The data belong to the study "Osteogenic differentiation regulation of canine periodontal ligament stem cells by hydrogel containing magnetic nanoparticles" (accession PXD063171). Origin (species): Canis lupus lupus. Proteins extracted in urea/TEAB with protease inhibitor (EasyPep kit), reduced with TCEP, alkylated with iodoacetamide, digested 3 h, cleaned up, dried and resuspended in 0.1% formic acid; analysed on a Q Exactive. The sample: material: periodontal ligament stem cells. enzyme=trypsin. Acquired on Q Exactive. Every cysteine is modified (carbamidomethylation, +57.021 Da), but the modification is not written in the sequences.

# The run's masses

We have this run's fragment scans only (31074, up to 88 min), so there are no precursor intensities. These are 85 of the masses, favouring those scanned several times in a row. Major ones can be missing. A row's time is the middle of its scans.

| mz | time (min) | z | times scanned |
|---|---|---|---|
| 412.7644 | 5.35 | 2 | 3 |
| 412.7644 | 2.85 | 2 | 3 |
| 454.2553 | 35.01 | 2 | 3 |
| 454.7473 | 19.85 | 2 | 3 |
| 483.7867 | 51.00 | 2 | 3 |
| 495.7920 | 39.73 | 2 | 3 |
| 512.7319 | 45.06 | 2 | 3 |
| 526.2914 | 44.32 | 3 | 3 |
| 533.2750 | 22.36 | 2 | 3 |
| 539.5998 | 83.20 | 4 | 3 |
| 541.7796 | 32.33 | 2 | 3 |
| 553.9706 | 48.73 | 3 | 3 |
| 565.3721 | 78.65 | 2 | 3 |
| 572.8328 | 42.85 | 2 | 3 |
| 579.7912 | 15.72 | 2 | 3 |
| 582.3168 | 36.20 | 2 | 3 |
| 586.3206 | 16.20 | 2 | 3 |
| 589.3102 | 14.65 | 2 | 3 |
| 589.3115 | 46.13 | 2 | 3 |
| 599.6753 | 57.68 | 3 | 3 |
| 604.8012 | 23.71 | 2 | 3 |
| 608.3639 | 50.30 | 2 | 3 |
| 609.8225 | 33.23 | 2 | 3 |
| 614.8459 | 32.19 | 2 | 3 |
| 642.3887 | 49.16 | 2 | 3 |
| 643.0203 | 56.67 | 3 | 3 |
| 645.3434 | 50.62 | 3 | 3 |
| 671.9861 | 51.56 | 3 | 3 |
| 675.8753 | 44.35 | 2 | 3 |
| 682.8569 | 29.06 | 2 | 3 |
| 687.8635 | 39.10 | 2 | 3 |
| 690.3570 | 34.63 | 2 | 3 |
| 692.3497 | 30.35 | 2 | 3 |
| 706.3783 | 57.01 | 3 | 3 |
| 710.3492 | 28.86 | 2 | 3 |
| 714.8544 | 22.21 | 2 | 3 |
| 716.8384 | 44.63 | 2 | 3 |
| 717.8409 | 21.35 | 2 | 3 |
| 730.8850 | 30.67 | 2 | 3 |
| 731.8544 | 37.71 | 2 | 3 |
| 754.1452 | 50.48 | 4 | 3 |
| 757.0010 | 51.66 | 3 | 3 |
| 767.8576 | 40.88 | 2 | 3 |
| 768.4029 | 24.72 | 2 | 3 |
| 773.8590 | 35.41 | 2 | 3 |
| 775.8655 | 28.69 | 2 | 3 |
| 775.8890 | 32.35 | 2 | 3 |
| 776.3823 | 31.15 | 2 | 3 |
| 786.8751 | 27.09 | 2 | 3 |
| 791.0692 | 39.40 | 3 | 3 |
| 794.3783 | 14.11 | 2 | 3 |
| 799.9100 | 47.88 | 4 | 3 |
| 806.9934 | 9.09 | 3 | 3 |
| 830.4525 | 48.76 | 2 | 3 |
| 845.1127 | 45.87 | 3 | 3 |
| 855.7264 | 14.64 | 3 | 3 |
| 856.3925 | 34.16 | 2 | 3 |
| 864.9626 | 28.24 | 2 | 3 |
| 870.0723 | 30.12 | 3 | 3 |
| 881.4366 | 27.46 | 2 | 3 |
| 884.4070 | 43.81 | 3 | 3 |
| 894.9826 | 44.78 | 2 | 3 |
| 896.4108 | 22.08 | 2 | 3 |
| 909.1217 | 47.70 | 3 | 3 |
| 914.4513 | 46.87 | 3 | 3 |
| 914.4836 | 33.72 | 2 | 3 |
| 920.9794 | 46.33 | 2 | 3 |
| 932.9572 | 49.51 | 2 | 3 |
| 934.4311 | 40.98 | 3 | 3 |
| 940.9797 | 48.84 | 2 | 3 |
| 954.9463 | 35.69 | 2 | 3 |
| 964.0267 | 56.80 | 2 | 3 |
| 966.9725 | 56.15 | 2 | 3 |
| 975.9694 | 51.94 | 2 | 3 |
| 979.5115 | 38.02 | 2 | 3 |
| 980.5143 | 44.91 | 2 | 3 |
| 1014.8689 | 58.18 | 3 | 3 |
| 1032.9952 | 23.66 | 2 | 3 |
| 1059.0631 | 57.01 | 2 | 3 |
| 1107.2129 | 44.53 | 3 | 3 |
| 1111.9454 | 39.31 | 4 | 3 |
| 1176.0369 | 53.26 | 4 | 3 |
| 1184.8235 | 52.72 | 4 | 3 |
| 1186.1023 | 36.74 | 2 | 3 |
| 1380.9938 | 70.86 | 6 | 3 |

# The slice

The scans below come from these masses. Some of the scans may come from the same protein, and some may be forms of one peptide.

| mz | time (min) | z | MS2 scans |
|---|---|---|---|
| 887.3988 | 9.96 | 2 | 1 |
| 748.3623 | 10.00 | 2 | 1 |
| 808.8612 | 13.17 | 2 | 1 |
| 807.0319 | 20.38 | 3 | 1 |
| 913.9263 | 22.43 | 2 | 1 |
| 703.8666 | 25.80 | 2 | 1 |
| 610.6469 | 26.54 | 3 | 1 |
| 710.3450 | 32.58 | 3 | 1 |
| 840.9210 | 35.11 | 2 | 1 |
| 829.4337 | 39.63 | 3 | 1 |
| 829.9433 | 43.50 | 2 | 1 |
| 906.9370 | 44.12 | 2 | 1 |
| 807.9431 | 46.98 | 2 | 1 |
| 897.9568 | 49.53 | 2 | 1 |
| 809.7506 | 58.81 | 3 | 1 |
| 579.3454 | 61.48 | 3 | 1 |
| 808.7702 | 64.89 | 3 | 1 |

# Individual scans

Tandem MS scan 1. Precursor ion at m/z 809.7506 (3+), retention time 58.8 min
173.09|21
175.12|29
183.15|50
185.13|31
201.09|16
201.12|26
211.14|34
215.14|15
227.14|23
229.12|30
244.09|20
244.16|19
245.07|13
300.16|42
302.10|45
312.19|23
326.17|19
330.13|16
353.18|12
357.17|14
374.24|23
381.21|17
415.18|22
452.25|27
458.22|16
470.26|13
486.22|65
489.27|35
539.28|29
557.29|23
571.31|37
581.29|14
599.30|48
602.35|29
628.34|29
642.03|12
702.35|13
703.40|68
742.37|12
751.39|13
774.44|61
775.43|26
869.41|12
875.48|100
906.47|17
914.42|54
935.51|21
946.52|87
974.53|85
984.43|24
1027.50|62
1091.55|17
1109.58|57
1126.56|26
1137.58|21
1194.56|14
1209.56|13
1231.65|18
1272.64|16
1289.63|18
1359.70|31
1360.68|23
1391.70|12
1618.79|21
Annotated peaks: 875.48 -> y(8), 946.52 -> y(9), 703.40 -> y(6), 486.22 -> b(5), 774.44 -> y(7), 1109.58 -> y(10), 183.15 -> internal IP-CO, 599.30 -> b(6), 302.10 -> internal DEG, 300.16 -> b(3), 489.27 -> y(4), 211.14 -> internal IP, 185.13 -> b(2), 229.12 -> internal LD, 602.35 -> y(5), 201.12 -> internal LD-CO, 557.29 -> internal PITSAS, 312.19 -> internal PIT, 374.24 -> y(3), 415.18 -> internal LDEG, 1618.79 -> y(15), 1137.58 -> b(12)-H2O, 173.09 -> internal AT, 244.09 -> internal DQ, 1272.64 -> y(11), 458.22 -> a(5), 215.14 -> internal IT, 357.17 -> internal LDQ, 581.29 -> b(6)-H2O, 245.07 -> internal DE, 470.26 -> internal PITSA
Sequence: ALDEGIPITSASYYATATLDQVK
Confidence in the match: 0.99
Source protein: Queuosine 5'-phosphate N-glycosylase/hydrolase (A0A8C0RCJ3)

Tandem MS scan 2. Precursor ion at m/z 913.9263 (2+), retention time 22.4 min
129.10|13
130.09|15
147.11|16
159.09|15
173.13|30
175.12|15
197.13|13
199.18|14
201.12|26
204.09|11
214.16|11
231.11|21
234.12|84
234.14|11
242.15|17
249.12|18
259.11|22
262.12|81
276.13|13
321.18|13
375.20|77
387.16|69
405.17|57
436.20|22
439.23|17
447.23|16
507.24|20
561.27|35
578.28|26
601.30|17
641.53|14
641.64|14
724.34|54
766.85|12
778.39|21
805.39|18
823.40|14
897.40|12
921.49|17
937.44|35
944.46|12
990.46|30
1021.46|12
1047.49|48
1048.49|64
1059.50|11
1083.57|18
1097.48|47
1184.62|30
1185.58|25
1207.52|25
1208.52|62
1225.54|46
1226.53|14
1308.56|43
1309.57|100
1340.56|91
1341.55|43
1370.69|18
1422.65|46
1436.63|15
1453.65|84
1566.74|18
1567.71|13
Annotated peaks: 1309.57 -> y(13) M+1, 387.16 -> b(3)-H2O, 1048.49 -> y(11) M+1, 1208.52 -> y(12) M+1, 405.17 -> b(3), 1047.49 -> y(11), 1308.56 -> y(13), 990.46 -> y(10), 578.28 -> y(6), 1207.52 -> y(12), 259.11 -> b(2)-H2O, 436.20 -> y(4), 778.39 -> y(8), 507.24 -> y(5), 249.12 -> a(2), 601.30 -> b(5)-H2O, 147.11 -> y(1), 130.09 -> y(1)-NH3, 321.18 -> y(3), 129.10 -> y(1)-H2O, 766.85 -> y(15)-NH3 2+, 234.14 -> y(2)
Sequence: EFQITCGPDSLAADSSK at M+1
Confidence in the match: 0.90
Source protein: Presequence protease, mitochondrial (PITRM1, A0A8C0PR27)

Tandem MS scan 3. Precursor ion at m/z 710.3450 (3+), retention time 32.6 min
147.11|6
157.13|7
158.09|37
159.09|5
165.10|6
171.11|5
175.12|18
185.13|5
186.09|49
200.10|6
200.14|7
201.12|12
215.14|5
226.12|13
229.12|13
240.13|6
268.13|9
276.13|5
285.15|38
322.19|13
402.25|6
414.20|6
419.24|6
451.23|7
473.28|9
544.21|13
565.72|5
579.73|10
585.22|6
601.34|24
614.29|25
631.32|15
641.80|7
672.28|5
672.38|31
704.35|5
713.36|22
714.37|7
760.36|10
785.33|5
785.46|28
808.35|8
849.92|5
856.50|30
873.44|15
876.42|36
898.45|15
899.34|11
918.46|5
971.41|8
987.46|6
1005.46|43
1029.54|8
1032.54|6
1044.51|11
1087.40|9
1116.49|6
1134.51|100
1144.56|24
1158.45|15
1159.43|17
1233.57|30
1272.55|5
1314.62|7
Annotated peaks: 158.09 -> y(1)-NH3, 672.38 -> y(6), 856.50 -> y(8), 785.46 -> y(7), 601.34 -> y(5), 175.12 -> y(1), 1158.45 -> b(11), 544.21 -> b(10) 2+, 899.34 -> b(8), 579.73 -> b(11) 2+, 1087.40 -> b(10), 473.28 -> y(4), 402.25 -> y(3), 585.22 -> b(4), 159.09 -> W immonium
Sequence: CTHWAEGGMGALALAQAVQR at M+2
Confidence in the match: 0.99
Source protein: C-1-tetrahydrofolate synthase, cytoplasmic (MTHFD1, A0A8C0QQP0)

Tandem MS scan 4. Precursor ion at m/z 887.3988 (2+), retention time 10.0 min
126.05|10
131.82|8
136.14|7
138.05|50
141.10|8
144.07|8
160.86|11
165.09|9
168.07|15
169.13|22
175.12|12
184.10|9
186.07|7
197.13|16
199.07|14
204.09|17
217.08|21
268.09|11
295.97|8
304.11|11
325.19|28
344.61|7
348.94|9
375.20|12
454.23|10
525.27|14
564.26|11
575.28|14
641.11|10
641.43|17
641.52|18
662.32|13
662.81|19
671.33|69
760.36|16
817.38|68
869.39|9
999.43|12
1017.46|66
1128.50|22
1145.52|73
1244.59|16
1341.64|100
Annotated peaks: 1341.64 -> y(13), 1145.52 -> y(11), 671.33 -> y(13) 2+, 817.38 -> y(8), 1017.46 -> y(10), 325.19 -> internal PVQ, 169.13 -> internal PV-CO, 1128.50 -> y(11)-NH3, 217.08 -> b(2), 662.81 -> y(13)-NH3 2+, 197.13 -> internal PV, 760.36 -> y(7), 1244.59 -> y(12), 575.28 -> y(5), 199.07 -> b(2)-H2O, 525.27 -> internal PVQEA, 662.32 -> y(13)-H2O 2+, 375.20 -> y(3), 175.12 -> y(1), 564.26 -> y(11)-H2O 2+, 304.11 -> b(3), 454.23 -> internal EPVQ
Sequence: ESSEPVQEAGGQAEAER
Confidence in the match: 0.99
Source protein: Cell growth regulator with EF hand domain protein 1 (CGREF1, A0A8I3MRB0)

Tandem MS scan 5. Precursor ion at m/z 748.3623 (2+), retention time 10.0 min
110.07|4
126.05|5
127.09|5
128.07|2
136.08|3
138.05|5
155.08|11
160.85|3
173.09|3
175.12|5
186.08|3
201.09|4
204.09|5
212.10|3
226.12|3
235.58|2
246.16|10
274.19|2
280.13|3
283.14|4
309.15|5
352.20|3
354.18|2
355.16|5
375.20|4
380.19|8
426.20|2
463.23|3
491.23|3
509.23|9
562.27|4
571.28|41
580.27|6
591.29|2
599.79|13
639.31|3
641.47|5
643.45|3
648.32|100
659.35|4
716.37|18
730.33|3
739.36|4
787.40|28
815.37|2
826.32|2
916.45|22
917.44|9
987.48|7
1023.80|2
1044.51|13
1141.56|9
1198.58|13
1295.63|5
Annotated peaks: 648.32 -> y(14) 2+, 571.28 -> y(12) 2+, 787.40 -> y(8), 916.45 -> y(9), 716.37 -> y(7), 1044.51 -> y(11), 599.79 -> y(13) 2+, 1198.58 -> y(13), 155.08 -> internal PG, 246.16 -> y(2), 1141.56 -> y(12), 509.23 -> b(6), 380.19 -> internal PGPGA, 987.48 -> y(10), 580.27 -> b(7), 309.15 -> internal PGPG, 175.12 -> y(1), 355.16 -> b(4), 1295.63 -> y(14), 127.09 -> internal PG-CO, 375.20 -> y(3), 739.36 -> precursor-H2O 2+, 562.27 -> y(12)-H2O 2+, 201.09 -> b(2), 659.35 -> y(6), 283.14 -> internal GPGA, 173.09 -> a(2), 226.12 -> internal APG, 639.31 -> y(14)-H2O 2+, 491.23 -> b(6)-H2O, 212.10 -> internal GPG, 280.13 -> b(3)-H2O, 426.20 -> internal PGAEA
Sequence: EAPGPGAEAGGQVEAR
Confidence in the match: 0.99
Source protein: Cell growth regulator with EF hand domain protein 1 (CGREF1, A0A8I3MRB0)

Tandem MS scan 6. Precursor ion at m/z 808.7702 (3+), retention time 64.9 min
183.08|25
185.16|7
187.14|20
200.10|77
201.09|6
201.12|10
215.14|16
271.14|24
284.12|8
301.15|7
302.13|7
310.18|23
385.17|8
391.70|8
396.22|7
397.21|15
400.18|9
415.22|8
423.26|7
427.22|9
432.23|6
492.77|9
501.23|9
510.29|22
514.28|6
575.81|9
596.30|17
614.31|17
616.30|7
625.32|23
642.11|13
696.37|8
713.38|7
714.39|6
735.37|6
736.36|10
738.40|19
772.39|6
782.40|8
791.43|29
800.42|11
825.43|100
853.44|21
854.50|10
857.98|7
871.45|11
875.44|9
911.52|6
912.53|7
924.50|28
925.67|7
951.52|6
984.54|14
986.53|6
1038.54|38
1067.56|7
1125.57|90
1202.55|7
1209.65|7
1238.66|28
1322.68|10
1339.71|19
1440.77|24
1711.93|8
Annotated peaks: 825.43 -> y(7), 1125.57 -> y(10), 200.10 -> b(2), 1038.54 -> y(9), 1238.66 -> y(11), 924.50 -> y(8), 183.08 -> b(2)-NH3, 271.14 -> b(3), 1440.77 -> y(13), 310.18 -> y(2), 625.32 -> y(5), 510.29 -> y(4), 853.44 -> b(9)-H2O, 187.14 -> internal TI-CO, 738.40 -> y(6), 1339.71 -> y(12), 614.31 -> b(6), 596.30 -> b(6)-H2O, 215.14 -> internal TI, 984.54 -> b(10), 871.45 -> b(9), 800.42 -> b(8), 201.12 -> internal LS, 1322.68 -> y(12)-NH3, 400.18 -> b(4), 501.23 -> b(5), 782.40 -> b(8)-H2O, 284.12 -> internal AET-H2O, 415.22 -> internal AETI, 301.15 -> internal SNV, 713.38 -> b(7), 302.13 -> internal AET, 1067.56 -> b(11)-H2O, 423.26 -> y(3), 201.09 -> internal AE
Sequence: AQAETIVSALTTLSNVSLDSIYK
Confidence in the match: 0.99
Source protein: Coiled-coil domain containing 90B (CCDC90B, A0A8C0RCM7)

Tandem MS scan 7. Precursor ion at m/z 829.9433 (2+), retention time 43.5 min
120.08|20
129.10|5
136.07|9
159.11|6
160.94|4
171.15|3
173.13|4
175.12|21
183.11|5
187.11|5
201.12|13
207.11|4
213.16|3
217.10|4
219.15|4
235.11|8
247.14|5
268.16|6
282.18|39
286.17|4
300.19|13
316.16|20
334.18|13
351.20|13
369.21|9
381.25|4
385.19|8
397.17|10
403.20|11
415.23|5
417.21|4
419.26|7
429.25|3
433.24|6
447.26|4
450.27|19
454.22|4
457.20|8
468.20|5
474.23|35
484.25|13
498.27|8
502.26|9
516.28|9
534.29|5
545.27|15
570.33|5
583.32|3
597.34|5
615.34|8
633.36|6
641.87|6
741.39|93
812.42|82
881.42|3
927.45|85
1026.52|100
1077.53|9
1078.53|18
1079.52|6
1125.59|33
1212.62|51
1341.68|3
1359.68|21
Annotated peaks: 1026.52 -> y(10), 741.39 -> y(7), 927.45 -> y(9), 812.42 -> y(8), 1212.62 -> y(12), 282.18 -> b(3)-H2O, 474.23 -> y(4), 1125.59 -> y(11), 175.12 -> y(1), 1359.68 -> y(13), 316.16 -> internal SVF-H2O, 120.08 -> F immonium, 545.27 -> y(5), 300.19 -> b(3), 334.18 -> internal SVF, 201.12 -> b(2), 516.28 -> b(5)-H2O, 457.20 -> y(4)-NH3, 615.34 -> b(6)-H2O, 235.11 -> internal FS, 419.26 -> a(4), 268.16 -> internal APV, 159.11 -> internal SV-CO, 633.36 -> b(6), 433.24 -> internal VFSV, 247.14 -> internal VF, 183.11 -> b(2)-H2O, 534.29 -> b(5), 187.11 -> internal SV, 173.13 -> a(2), 447.26 -> b(4), 219.15 -> internal VF-CO, 217.10 -> internal FS-H2O, 286.17 -> internal SVV, 207.11 -> internal FS-CO, 429.25 -> b(4)-H2O, 1341.68 -> y(13)-H2O
Sequence: LSVFSVVDAPVAPSDR
Confidence in the match: 0.99
Source protein: Presequence protease, mitochondrial (PITRM1, A0A8C0PR27)

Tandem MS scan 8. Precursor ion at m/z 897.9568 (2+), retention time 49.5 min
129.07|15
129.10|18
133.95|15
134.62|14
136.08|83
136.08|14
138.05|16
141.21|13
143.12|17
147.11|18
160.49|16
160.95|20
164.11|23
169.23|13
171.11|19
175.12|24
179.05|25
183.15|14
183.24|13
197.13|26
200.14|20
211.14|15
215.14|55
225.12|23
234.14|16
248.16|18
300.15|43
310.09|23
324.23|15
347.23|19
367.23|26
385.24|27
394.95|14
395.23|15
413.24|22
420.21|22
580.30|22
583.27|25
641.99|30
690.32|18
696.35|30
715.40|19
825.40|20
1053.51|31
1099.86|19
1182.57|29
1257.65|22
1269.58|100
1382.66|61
Annotated peaks: 1269.58 -> y(11), 136.08 -> Y immonium, 1382.66 -> y(12), 215.14 -> a(2), 300.15 -> b(3), 1053.51 -> y(9), 696.35 -> y(6), 1182.57 -> y(10), 385.24 -> a(4), 583.27 -> y(5), 225.12 -> b(2)-H2O, 420.21 -> y(4), 413.24 -> b(4), 825.40 -> y(7), 171.11 -> internal IG, 147.11 -> y(1), 248.16 -> y(2), 129.10 -> y(1)-H2O, 143.12 -> internal IG-CO, 395.23 -> b(4)-H2O
Sequence: EIGLLSEEVELYGDTK
Confidence in the match: 0.99
Source protein: C-1-tetrahydrofolate synthase, cytoplasmic (MTHFD1, A0A8C0QQP0)

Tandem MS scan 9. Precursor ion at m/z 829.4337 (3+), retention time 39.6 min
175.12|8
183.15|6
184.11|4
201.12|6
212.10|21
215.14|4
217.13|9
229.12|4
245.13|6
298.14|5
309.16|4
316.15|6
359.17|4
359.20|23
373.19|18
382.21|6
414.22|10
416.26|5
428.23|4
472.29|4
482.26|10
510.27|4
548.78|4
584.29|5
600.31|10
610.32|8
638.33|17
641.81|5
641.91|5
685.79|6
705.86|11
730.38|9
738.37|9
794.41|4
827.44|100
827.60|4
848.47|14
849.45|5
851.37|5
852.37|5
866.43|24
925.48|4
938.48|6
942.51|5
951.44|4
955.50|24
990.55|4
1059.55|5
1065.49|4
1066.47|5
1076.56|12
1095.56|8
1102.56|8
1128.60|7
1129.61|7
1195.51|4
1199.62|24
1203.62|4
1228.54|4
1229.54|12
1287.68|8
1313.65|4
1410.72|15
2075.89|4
Annotated peaks: 827.44 -> y(7), 866.43 -> b(8), 955.50 -> y(8), 1199.62 -> y(10), 212.10 -> internal PN, 373.19 -> internal PFQ, 638.33 -> internal PGVQQQ, 1410.72 -> y(12), 1076.56 -> b(10), 705.86 -> y(12) 2+, 414.22 -> y(7) 2+, 600.31 -> y(10) 2+, 482.26 -> b(5), 730.38 -> y(6), 738.37 -> b(7), 217.13 -> internal PF-CO, 610.32 -> b(6), 1287.68 -> b(12), 1102.56 -> y(9), 175.12 -> y(1), 245.13 -> internal PF, 938.48 -> y(8)-NH3, 382.21 -> internal PGVQ, 201.12 -> a(2), 584.29 -> internal PNPFQ, 416.26 -> y(3), 1059.55 -> b(10)-NH3, 309.16 -> internal PNP, 229.12 -> b(2), 1313.65 -> y(11), 184.11 -> internal PN-CO, 510.27 -> internal PGVQQ
Sequence: LDPGVQQQPLPNPFQPGQEQLR
Confidence in the match: 0.99
Source protein: Cell growth regulator with EF hand domain protein 1 (CGREF1, A0A8I3MRB0)

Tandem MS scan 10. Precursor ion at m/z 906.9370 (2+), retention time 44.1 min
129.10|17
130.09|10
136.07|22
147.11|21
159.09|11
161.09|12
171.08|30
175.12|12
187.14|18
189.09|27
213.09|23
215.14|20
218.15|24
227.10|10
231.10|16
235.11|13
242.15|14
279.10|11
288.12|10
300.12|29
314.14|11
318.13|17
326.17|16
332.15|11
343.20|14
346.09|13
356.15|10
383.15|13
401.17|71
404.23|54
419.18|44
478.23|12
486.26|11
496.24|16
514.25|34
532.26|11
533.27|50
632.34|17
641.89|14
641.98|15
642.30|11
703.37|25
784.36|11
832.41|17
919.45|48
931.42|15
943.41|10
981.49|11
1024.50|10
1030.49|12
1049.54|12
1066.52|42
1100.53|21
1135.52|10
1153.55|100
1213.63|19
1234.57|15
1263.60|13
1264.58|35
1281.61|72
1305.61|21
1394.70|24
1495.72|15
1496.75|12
Annotated peaks: 1153.55 -> y(10), 1281.61 -> y(11), 401.17 -> b(4)-H2O, 404.23 -> y(3), 533.27 -> y(4), 919.45 -> y(8), 419.18 -> b(4), 1066.52 -> y(9), 1264.58 -> y(11)-NH3, 514.25 -> b(5)-H2O, 171.08 -> b(2)-H2O, 300.12 -> b(3)-H2O, 189.09 -> b(2), 703.37 -> y(6), 1394.70 -> y(12), 218.15 -> y(2), 213.09 -> internal TE-H2O, 147.11 -> y(1), 215.14 -> internal TL, 187.14 -> internal TL-CO, 318.13 -> b(3), 632.34 -> y(5), 129.10 -> y(1)-H2O, 832.41 -> y(7), 231.10 -> internal TE, 1495.72 -> y(13), 343.20 -> internal TLQ, 242.15 -> internal LQ, 235.11 -> internal SF, 1263.60 -> y(11)-H2O, 161.09 -> a(2), 159.09 -> W immonium, 642.30 -> b(6)-H2O, 532.26 -> b(5), 332.15 -> internal TET, 314.14 -> internal TET-H2O, 130.09 -> y(1)-NH3, 1135.52 -> y(10)-H2O, 288.12 -> internal SEA
Sequence: STETLQSFSEAVEWAK
Confidence in the match: 0.99
Source protein: Presequence protease, mitochondrial (PITRM1, A0A8C0PR27)

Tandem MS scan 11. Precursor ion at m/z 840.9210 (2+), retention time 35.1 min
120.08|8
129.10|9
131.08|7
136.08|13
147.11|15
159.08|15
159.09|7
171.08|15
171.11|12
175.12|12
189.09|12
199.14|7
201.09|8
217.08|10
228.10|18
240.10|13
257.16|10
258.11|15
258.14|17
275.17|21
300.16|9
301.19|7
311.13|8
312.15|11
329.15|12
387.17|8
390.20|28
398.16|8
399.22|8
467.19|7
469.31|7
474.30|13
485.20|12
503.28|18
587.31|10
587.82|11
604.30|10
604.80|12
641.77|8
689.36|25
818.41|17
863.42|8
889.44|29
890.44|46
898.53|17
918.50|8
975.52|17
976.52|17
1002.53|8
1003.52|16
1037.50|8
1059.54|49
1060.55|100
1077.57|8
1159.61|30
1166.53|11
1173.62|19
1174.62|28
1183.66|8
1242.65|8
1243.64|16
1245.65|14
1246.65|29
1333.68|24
Annotated peaks: 1060.55 -> y(9) M+1, 1059.54 -> y(9), 890.44 -> y(7) M+1, 889.44 -> y(7), 1246.65 -> y(11) M+1, 390.20 -> y(3), 689.36 -> y(5), 275.17 -> y(2), 503.28 -> y(4), 228.10 -> b(3)-H2O, 818.41 -> y(6), 258.14 -> y(2)-NH3, 1003.52 -> y(8) M+1, 159.08 -> b(2), 147.11 -> y(1), 1245.65 -> y(11), 329.15 -> b(4)-H2O, 257.16 -> y(2)-H2O, 129.10 -> y(1)-H2O, 1002.53 -> y(8), 387.17 -> internal AEW, 131.08 -> a(2), 159.09 -> W immonium
Sequence: ASSTSSVGIAEWLDQK at M+2
Confidence in the match: 0.99
Source protein: Electron transfer flavoprotein subunit alpha (ETFA, A0A8C0PFF8)

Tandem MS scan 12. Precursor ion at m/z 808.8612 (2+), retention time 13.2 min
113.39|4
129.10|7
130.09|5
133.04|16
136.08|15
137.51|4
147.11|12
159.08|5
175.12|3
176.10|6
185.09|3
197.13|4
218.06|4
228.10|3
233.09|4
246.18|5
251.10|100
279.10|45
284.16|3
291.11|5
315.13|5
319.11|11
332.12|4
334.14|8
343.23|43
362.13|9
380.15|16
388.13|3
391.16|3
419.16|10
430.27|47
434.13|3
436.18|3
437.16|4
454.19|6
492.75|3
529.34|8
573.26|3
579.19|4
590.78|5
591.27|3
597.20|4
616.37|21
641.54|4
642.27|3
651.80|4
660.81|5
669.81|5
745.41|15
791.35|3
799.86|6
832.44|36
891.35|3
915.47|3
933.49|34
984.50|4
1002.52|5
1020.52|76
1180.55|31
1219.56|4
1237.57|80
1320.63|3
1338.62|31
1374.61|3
Annotated peaks: 251.10 -> a(2), 1237.57 -> y(12), 1020.52 -> y(10), 430.27 -> y(4), 279.10 -> b(2), 343.23 -> y(3), 832.44 -> y(8), 933.49 -> y(9), 1180.55 -> y(11), 1338.62 -> y(13), 616.37 -> y(6), 133.04 -> C(cam) immonium, 380.15 -> b(3), 745.41 -> y(7), 136.08 -> Y immonium, 147.11 -> y(1), 319.11 -> internal TGC, 419.16 -> b(4)-H2O, 362.13 -> b(3)-H2O, 529.34 -> y(5), 129.10 -> y(1)-H2O, 799.86 -> precursor-H2O 2+, 246.18 -> y(2), 660.81 -> y(13)-H2O 2+, 590.78 -> y(11) 2+, 1002.52 -> y(10)-H2O, 669.81 -> y(13) 2+, 159.08 -> internal TG, 130.09 -> y(1)-NH3, 218.06 -> internal GC, 597.20 -> b(5), 579.19 -> b(5)-H2O, 437.16 -> b(4), 1219.56 -> y(12)-H2O, 197.13 -> internal PV, 284.16 -> internal VSP, 915.47 -> y(9)-H2O, 185.09 -> internal SP
Sequence: DYTGCSTSESVSPVK
Confidence in the match: 0.99
Source protein: Myelin protein zero like 1 (MPZL1, A0A8C0Q7I7)

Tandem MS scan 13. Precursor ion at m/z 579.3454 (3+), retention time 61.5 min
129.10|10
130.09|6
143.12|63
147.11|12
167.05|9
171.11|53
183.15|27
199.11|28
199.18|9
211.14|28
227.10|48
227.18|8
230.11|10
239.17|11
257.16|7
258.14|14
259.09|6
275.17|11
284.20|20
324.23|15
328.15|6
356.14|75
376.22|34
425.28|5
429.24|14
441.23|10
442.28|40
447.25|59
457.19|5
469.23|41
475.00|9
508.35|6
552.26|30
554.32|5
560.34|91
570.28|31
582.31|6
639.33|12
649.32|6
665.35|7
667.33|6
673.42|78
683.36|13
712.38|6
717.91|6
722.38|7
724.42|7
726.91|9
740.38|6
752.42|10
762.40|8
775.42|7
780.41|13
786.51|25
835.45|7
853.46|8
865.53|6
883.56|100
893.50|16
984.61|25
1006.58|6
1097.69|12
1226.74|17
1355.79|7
Annotated peaks: 883.56 -> y(8), 560.34 -> y(5), 673.42 -> y(6), 356.14 -> internal PEE, 143.12 -> a(2), 447.25 -> y(4), 171.11 -> b(2), 227.10 -> internal PE, 469.23 -> internal LPEE, 442.28 -> y(8) 2+, 376.22 -> y(3), 570.28 -> internal PEELT, 199.11 -> internal TP, 211.14 -> internal LP, 183.15 -> internal LP-CO, 984.61 -> y(9), 786.51 -> y(7), 284.20 -> b(3), 1226.74 -> y(11), 324.23 -> internal LLP, 258.14 -> y(2)-NH3, 429.24 -> y(4)-H2O, 1097.69 -> y(10), 147.11 -> y(1), 639.33 -> b(6), 275.17 -> y(2), 752.42 -> b(7), 441.23 -> internal ELTP, 129.10 -> y(1)-H2O, 230.11 -> internal TQ, 726.91 -> y(13) 2+, 199.18 -> internal LL-CO, 853.46 -> b(8), 227.18 -> internal LL, 1355.79 -> y(12), 257.16 -> y(2)-H2O, 835.45 -> b(8)-H2O, 724.42 -> a(7), 130.09 -> y(1)-NH3, 717.91 -> y(13)-H2O 2+, 508.35 -> internal PLILA, 667.33 -> internal PEELTP, 259.09 -> internal EE, 425.28 -> internal LTPL
Sequence: GLLPEELTPLILATQK
Confidence in the match: 0.99
Source protein: Electron transfer flavoprotein subunit alpha (ETFA, A0A8C0PFF8)

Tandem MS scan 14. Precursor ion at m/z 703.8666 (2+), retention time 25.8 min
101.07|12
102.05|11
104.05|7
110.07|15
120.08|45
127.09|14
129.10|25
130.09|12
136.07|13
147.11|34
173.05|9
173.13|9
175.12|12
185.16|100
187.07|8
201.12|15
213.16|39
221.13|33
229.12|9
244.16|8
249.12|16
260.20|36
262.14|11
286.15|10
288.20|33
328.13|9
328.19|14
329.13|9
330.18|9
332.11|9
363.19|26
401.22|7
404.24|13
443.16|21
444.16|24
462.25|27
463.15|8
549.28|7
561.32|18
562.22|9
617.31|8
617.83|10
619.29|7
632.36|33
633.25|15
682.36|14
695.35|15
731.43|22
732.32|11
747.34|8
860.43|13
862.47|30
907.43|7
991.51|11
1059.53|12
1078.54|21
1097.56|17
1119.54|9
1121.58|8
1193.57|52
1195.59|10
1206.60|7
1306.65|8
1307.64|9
Annotated peaks: 120.08 -> F immonium, 147.11 -> y(1), 129.10 -> y(1)-H2O, 695.35 -> precursor-NH3 2+, 201.12 -> b(2), 860.43 -> y(7), 130.09 -> y(1)-NH3, 1059.53 -> y(9), 101.07 -> Q immonium, 262.14 -> y(2), 102.05 -> E immonium, 173.13 -> a(2), 1307.64 -> y(11), 330.18 -> b(3)-H2O, 747.34 -> y(6), 619.29 -> y(5), 401.22 -> b(4)-H2O, 1206.60 -> y(10)
Sequence: VTFAQLQEEVDK
Confidence in the match: 0.90
Source protein: Medium-chain acyl-CoA ligase ACSF2, mitochondrial (ACSF2, A0A8P0P0P2)
Further peaks fit a co-eluting peptide: VLDSEMVAVVTDK, charge 2, m/z 703.37; its peaks: 213.16 -> b(2), 328.19 -> b(3), 363.19 -> y(3), 462.25 -> y(4), 561.32 -> y(5), 632.36 -> y(6), 731.43 -> y(7), 862.47 -> y(8), 991.51 -> y(9), 1078.54 -> y(10), 1193.57 -> y(11), 1306.65 -> y(12)

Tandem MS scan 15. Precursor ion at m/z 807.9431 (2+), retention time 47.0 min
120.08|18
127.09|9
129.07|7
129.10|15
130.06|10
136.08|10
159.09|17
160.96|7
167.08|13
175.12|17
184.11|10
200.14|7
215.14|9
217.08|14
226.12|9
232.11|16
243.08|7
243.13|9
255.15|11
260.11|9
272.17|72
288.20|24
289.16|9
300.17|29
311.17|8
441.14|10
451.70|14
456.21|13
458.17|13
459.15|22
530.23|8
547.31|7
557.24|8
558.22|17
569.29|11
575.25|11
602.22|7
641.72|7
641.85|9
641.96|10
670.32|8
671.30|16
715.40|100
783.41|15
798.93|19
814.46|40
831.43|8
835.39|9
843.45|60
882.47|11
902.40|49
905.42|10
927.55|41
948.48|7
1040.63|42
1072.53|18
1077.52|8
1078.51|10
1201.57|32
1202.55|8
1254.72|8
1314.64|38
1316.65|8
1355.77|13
Annotated peaks: 715.40 -> y(7), 1040.63 -> y(10), 927.55 -> y(9), 814.46 -> y(8), 459.15 -> b(4)-NH3, 798.93 -> precursor-H2O 2+, 558.22 -> b(5)-NH3, 232.11 -> a(2), 671.30 -> b(6)-NH3, 783.41 -> b(7)-H2O, 129.10 -> y(1)-H2O, 458.17 -> b(4)-H2O, 456.21 -> internal PATDA, 1355.77 -> y(13), 882.47 -> b(8)-H2O, 575.25 -> b(5), 569.29 -> internal PATDAL, 260.11 -> b(2), 557.24 -> b(5)-H2O, 1254.72 -> y(12), 670.32 -> b(6)-H2O, 243.08 -> b(2)-NH3, 547.31 -> y(5)
Sequence: QMTDVLLVPATDALK
Confidence in the match: 0.99
Source protein: Nuclear pore complex protein Nup93 (NUP93, A0A8C0M599)
Further peaks fit a co-eluting peptide: WILENDPTELDLR, charge 2, m/z 807.41; its peaks: 175.12 -> y(1), 288.20 -> y(2), 300.17 -> b(2), 843.45 -> y(7), 1072.53 -> y(9), 1201.57 -> y(10), 1314.64 -> y(11)

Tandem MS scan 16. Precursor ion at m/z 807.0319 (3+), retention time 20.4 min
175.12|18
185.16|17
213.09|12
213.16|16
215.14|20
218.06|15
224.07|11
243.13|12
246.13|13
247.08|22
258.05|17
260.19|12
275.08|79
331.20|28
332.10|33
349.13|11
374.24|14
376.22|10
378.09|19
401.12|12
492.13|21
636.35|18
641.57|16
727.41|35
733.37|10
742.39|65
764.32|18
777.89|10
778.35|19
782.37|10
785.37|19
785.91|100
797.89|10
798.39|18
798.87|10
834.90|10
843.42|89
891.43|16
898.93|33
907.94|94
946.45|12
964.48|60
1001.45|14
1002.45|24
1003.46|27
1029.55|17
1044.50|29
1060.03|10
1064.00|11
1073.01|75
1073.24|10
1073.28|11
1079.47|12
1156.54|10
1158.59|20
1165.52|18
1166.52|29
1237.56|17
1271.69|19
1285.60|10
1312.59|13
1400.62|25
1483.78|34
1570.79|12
Annotated peaks: 785.91 -> y(13) 2+, 907.94 -> y(15) 2+, 843.42 -> y(14) 2+, 275.08 -> b(2), 1073.01 -> y(18) 2+, 742.39 -> y(12) 2+, 964.48 -> y(16) 2+, 1483.78 -> y(12), 898.93 -> y(15)-H2O 2+, 332.10 -> b(3), 1044.50 -> y(17) 2+, 247.08 -> a(2), 492.13 -> b(4), 215.14 -> internal LE-CO, 378.09 -> internal CGC, 1271.69 -> y(10), 636.35 -> y(10) 2+, 1029.55 -> y(8), 258.05 -> b(2)-NH3, 218.06 -> internal CG, 374.24 -> y(3), 213.09 -> internal PD, 260.19 -> y(2), 243.13 -> internal LE, 1570.79 -> y(13), 1064.00 -> y(18)-H2O 2+, 834.90 -> y(14)-NH3 2+
Sequence: NCGCLEDSPDLEQLREENLK
Confidence in the match: 0.99
Source protein: Arginine--tRNA ligase, cytoplasmic (RARS1, A0A8C0Q2E6)

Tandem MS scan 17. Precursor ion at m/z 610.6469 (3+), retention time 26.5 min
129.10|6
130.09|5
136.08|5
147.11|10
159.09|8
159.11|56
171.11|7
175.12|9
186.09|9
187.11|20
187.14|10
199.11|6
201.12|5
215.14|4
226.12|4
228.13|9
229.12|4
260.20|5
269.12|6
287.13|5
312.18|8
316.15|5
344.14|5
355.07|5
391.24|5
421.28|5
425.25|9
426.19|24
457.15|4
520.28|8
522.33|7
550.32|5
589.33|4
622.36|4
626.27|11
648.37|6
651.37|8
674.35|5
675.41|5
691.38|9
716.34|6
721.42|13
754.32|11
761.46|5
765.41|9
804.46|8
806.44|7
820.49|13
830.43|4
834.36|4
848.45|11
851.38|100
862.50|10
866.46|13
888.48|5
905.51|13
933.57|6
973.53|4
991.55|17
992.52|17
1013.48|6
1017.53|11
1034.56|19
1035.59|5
Annotated peaks: 851.38 -> y(6), 426.19 -> y(6) 2+, 866.46 -> b(8), 626.27 -> y(4), 848.45 -> b(8)-H2O, 754.32 -> y(5), 765.41 -> b(7), 175.12 -> y(1), 651.37 -> b(6), 171.11 -> a(2), 522.33 -> b(5), 199.11 -> b(2), 136.08 -> Y immonium, 391.24 -> b(4)-H2O, 550.32 -> internal PPLLE, 421.28 -> internal PPLL, 834.36 -> y(6)-NH3
Sequence: TPPLLENTLPQCYQR
Confidence in the match: 0.99
Source protein: Zinc transporter (SLC30A7, A0A8C0PR71)

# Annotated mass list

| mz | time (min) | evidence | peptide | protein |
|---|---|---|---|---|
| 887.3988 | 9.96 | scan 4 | ESSEPVQEAGGQAEAER | CGREF1 |
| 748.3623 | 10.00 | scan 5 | EAPGPGAEAGGQVEAR | CGREF1 |
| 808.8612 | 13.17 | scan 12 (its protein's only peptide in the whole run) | DYTGCSTSESVSPVK | MPZL1 (rests on one peptide) |
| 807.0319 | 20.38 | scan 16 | NCGCLEDSPDLEQLREENLK | RARS1 |
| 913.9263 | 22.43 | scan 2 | EFQITCGPDSLAADSSK at M+1 | PITRM1 |
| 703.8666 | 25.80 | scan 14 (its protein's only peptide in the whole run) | VTFAQLQEEVDK | ACSF2 (rests on one peptide) |
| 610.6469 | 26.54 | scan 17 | TPPLLENTLPQCYQR | SLC30A7 |
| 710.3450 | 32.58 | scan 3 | CTHWAEGGMGALALAQAVQR at M+2 | MTHFD1 |
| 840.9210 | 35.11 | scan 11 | ASSTSSVGIAEWLDQK at M+2 | ETFA |
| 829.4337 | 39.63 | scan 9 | LDPGVQQQPLPNPFQPGQEQLR | CGREF1 |
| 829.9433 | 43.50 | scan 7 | LSVFSVVDAPVAPSDR | PITRM1 |
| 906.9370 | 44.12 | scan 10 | STETLQSFSEAVEWAK | PITRM1 |
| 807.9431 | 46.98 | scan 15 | QMTDVLLVPATDALK | NUP93 |
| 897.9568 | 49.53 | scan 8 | EIGLLSEEVELYGDTK | MTHFD1 |
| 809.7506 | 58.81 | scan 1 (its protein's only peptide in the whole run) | ALDEGIPITSASYYATATLDQVK | Queuosine 5'-phosphate N-glycosylase/hydrolase (A0A8C0RCJ3) (rests on one peptide) |
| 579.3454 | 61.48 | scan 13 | GLLPEELTPLILATQK | ETFA |
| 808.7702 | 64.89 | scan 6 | AQAETIVSALTTLSNVSLDSIYK | CCDC90B |

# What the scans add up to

- Scans 2, 7 and 10: 3 peptides of Presequence protease, mitochondrial (PITRM1, A0A8C0PR27). These scans cover residues 306-322, 925-940 and 954-969 of its 1034 residues.
- Scans 3 and 8: 2 peptides of C-1-tetrahydrofolate synthase, cytoplasmic (MTHFD1, A0A8C0QQP0). These scans cover residues 337-352 and 785-804 of its 935 residues.
- Scans 4, 5 and 9: 3 peptides of Cell growth regulator with EF hand domain protein 1 (CGREF1, A0A8I3MRB0). These scans cover residues 159-180 and 325-357 of its 392 residues.
- Scans 11 and 13: 2 peptides of Electron transfer flavoprotein subunit alpha (ETFA, A0A8C0PFF8). These scans cover residues 86-101 and 188-203 of its 333 residues.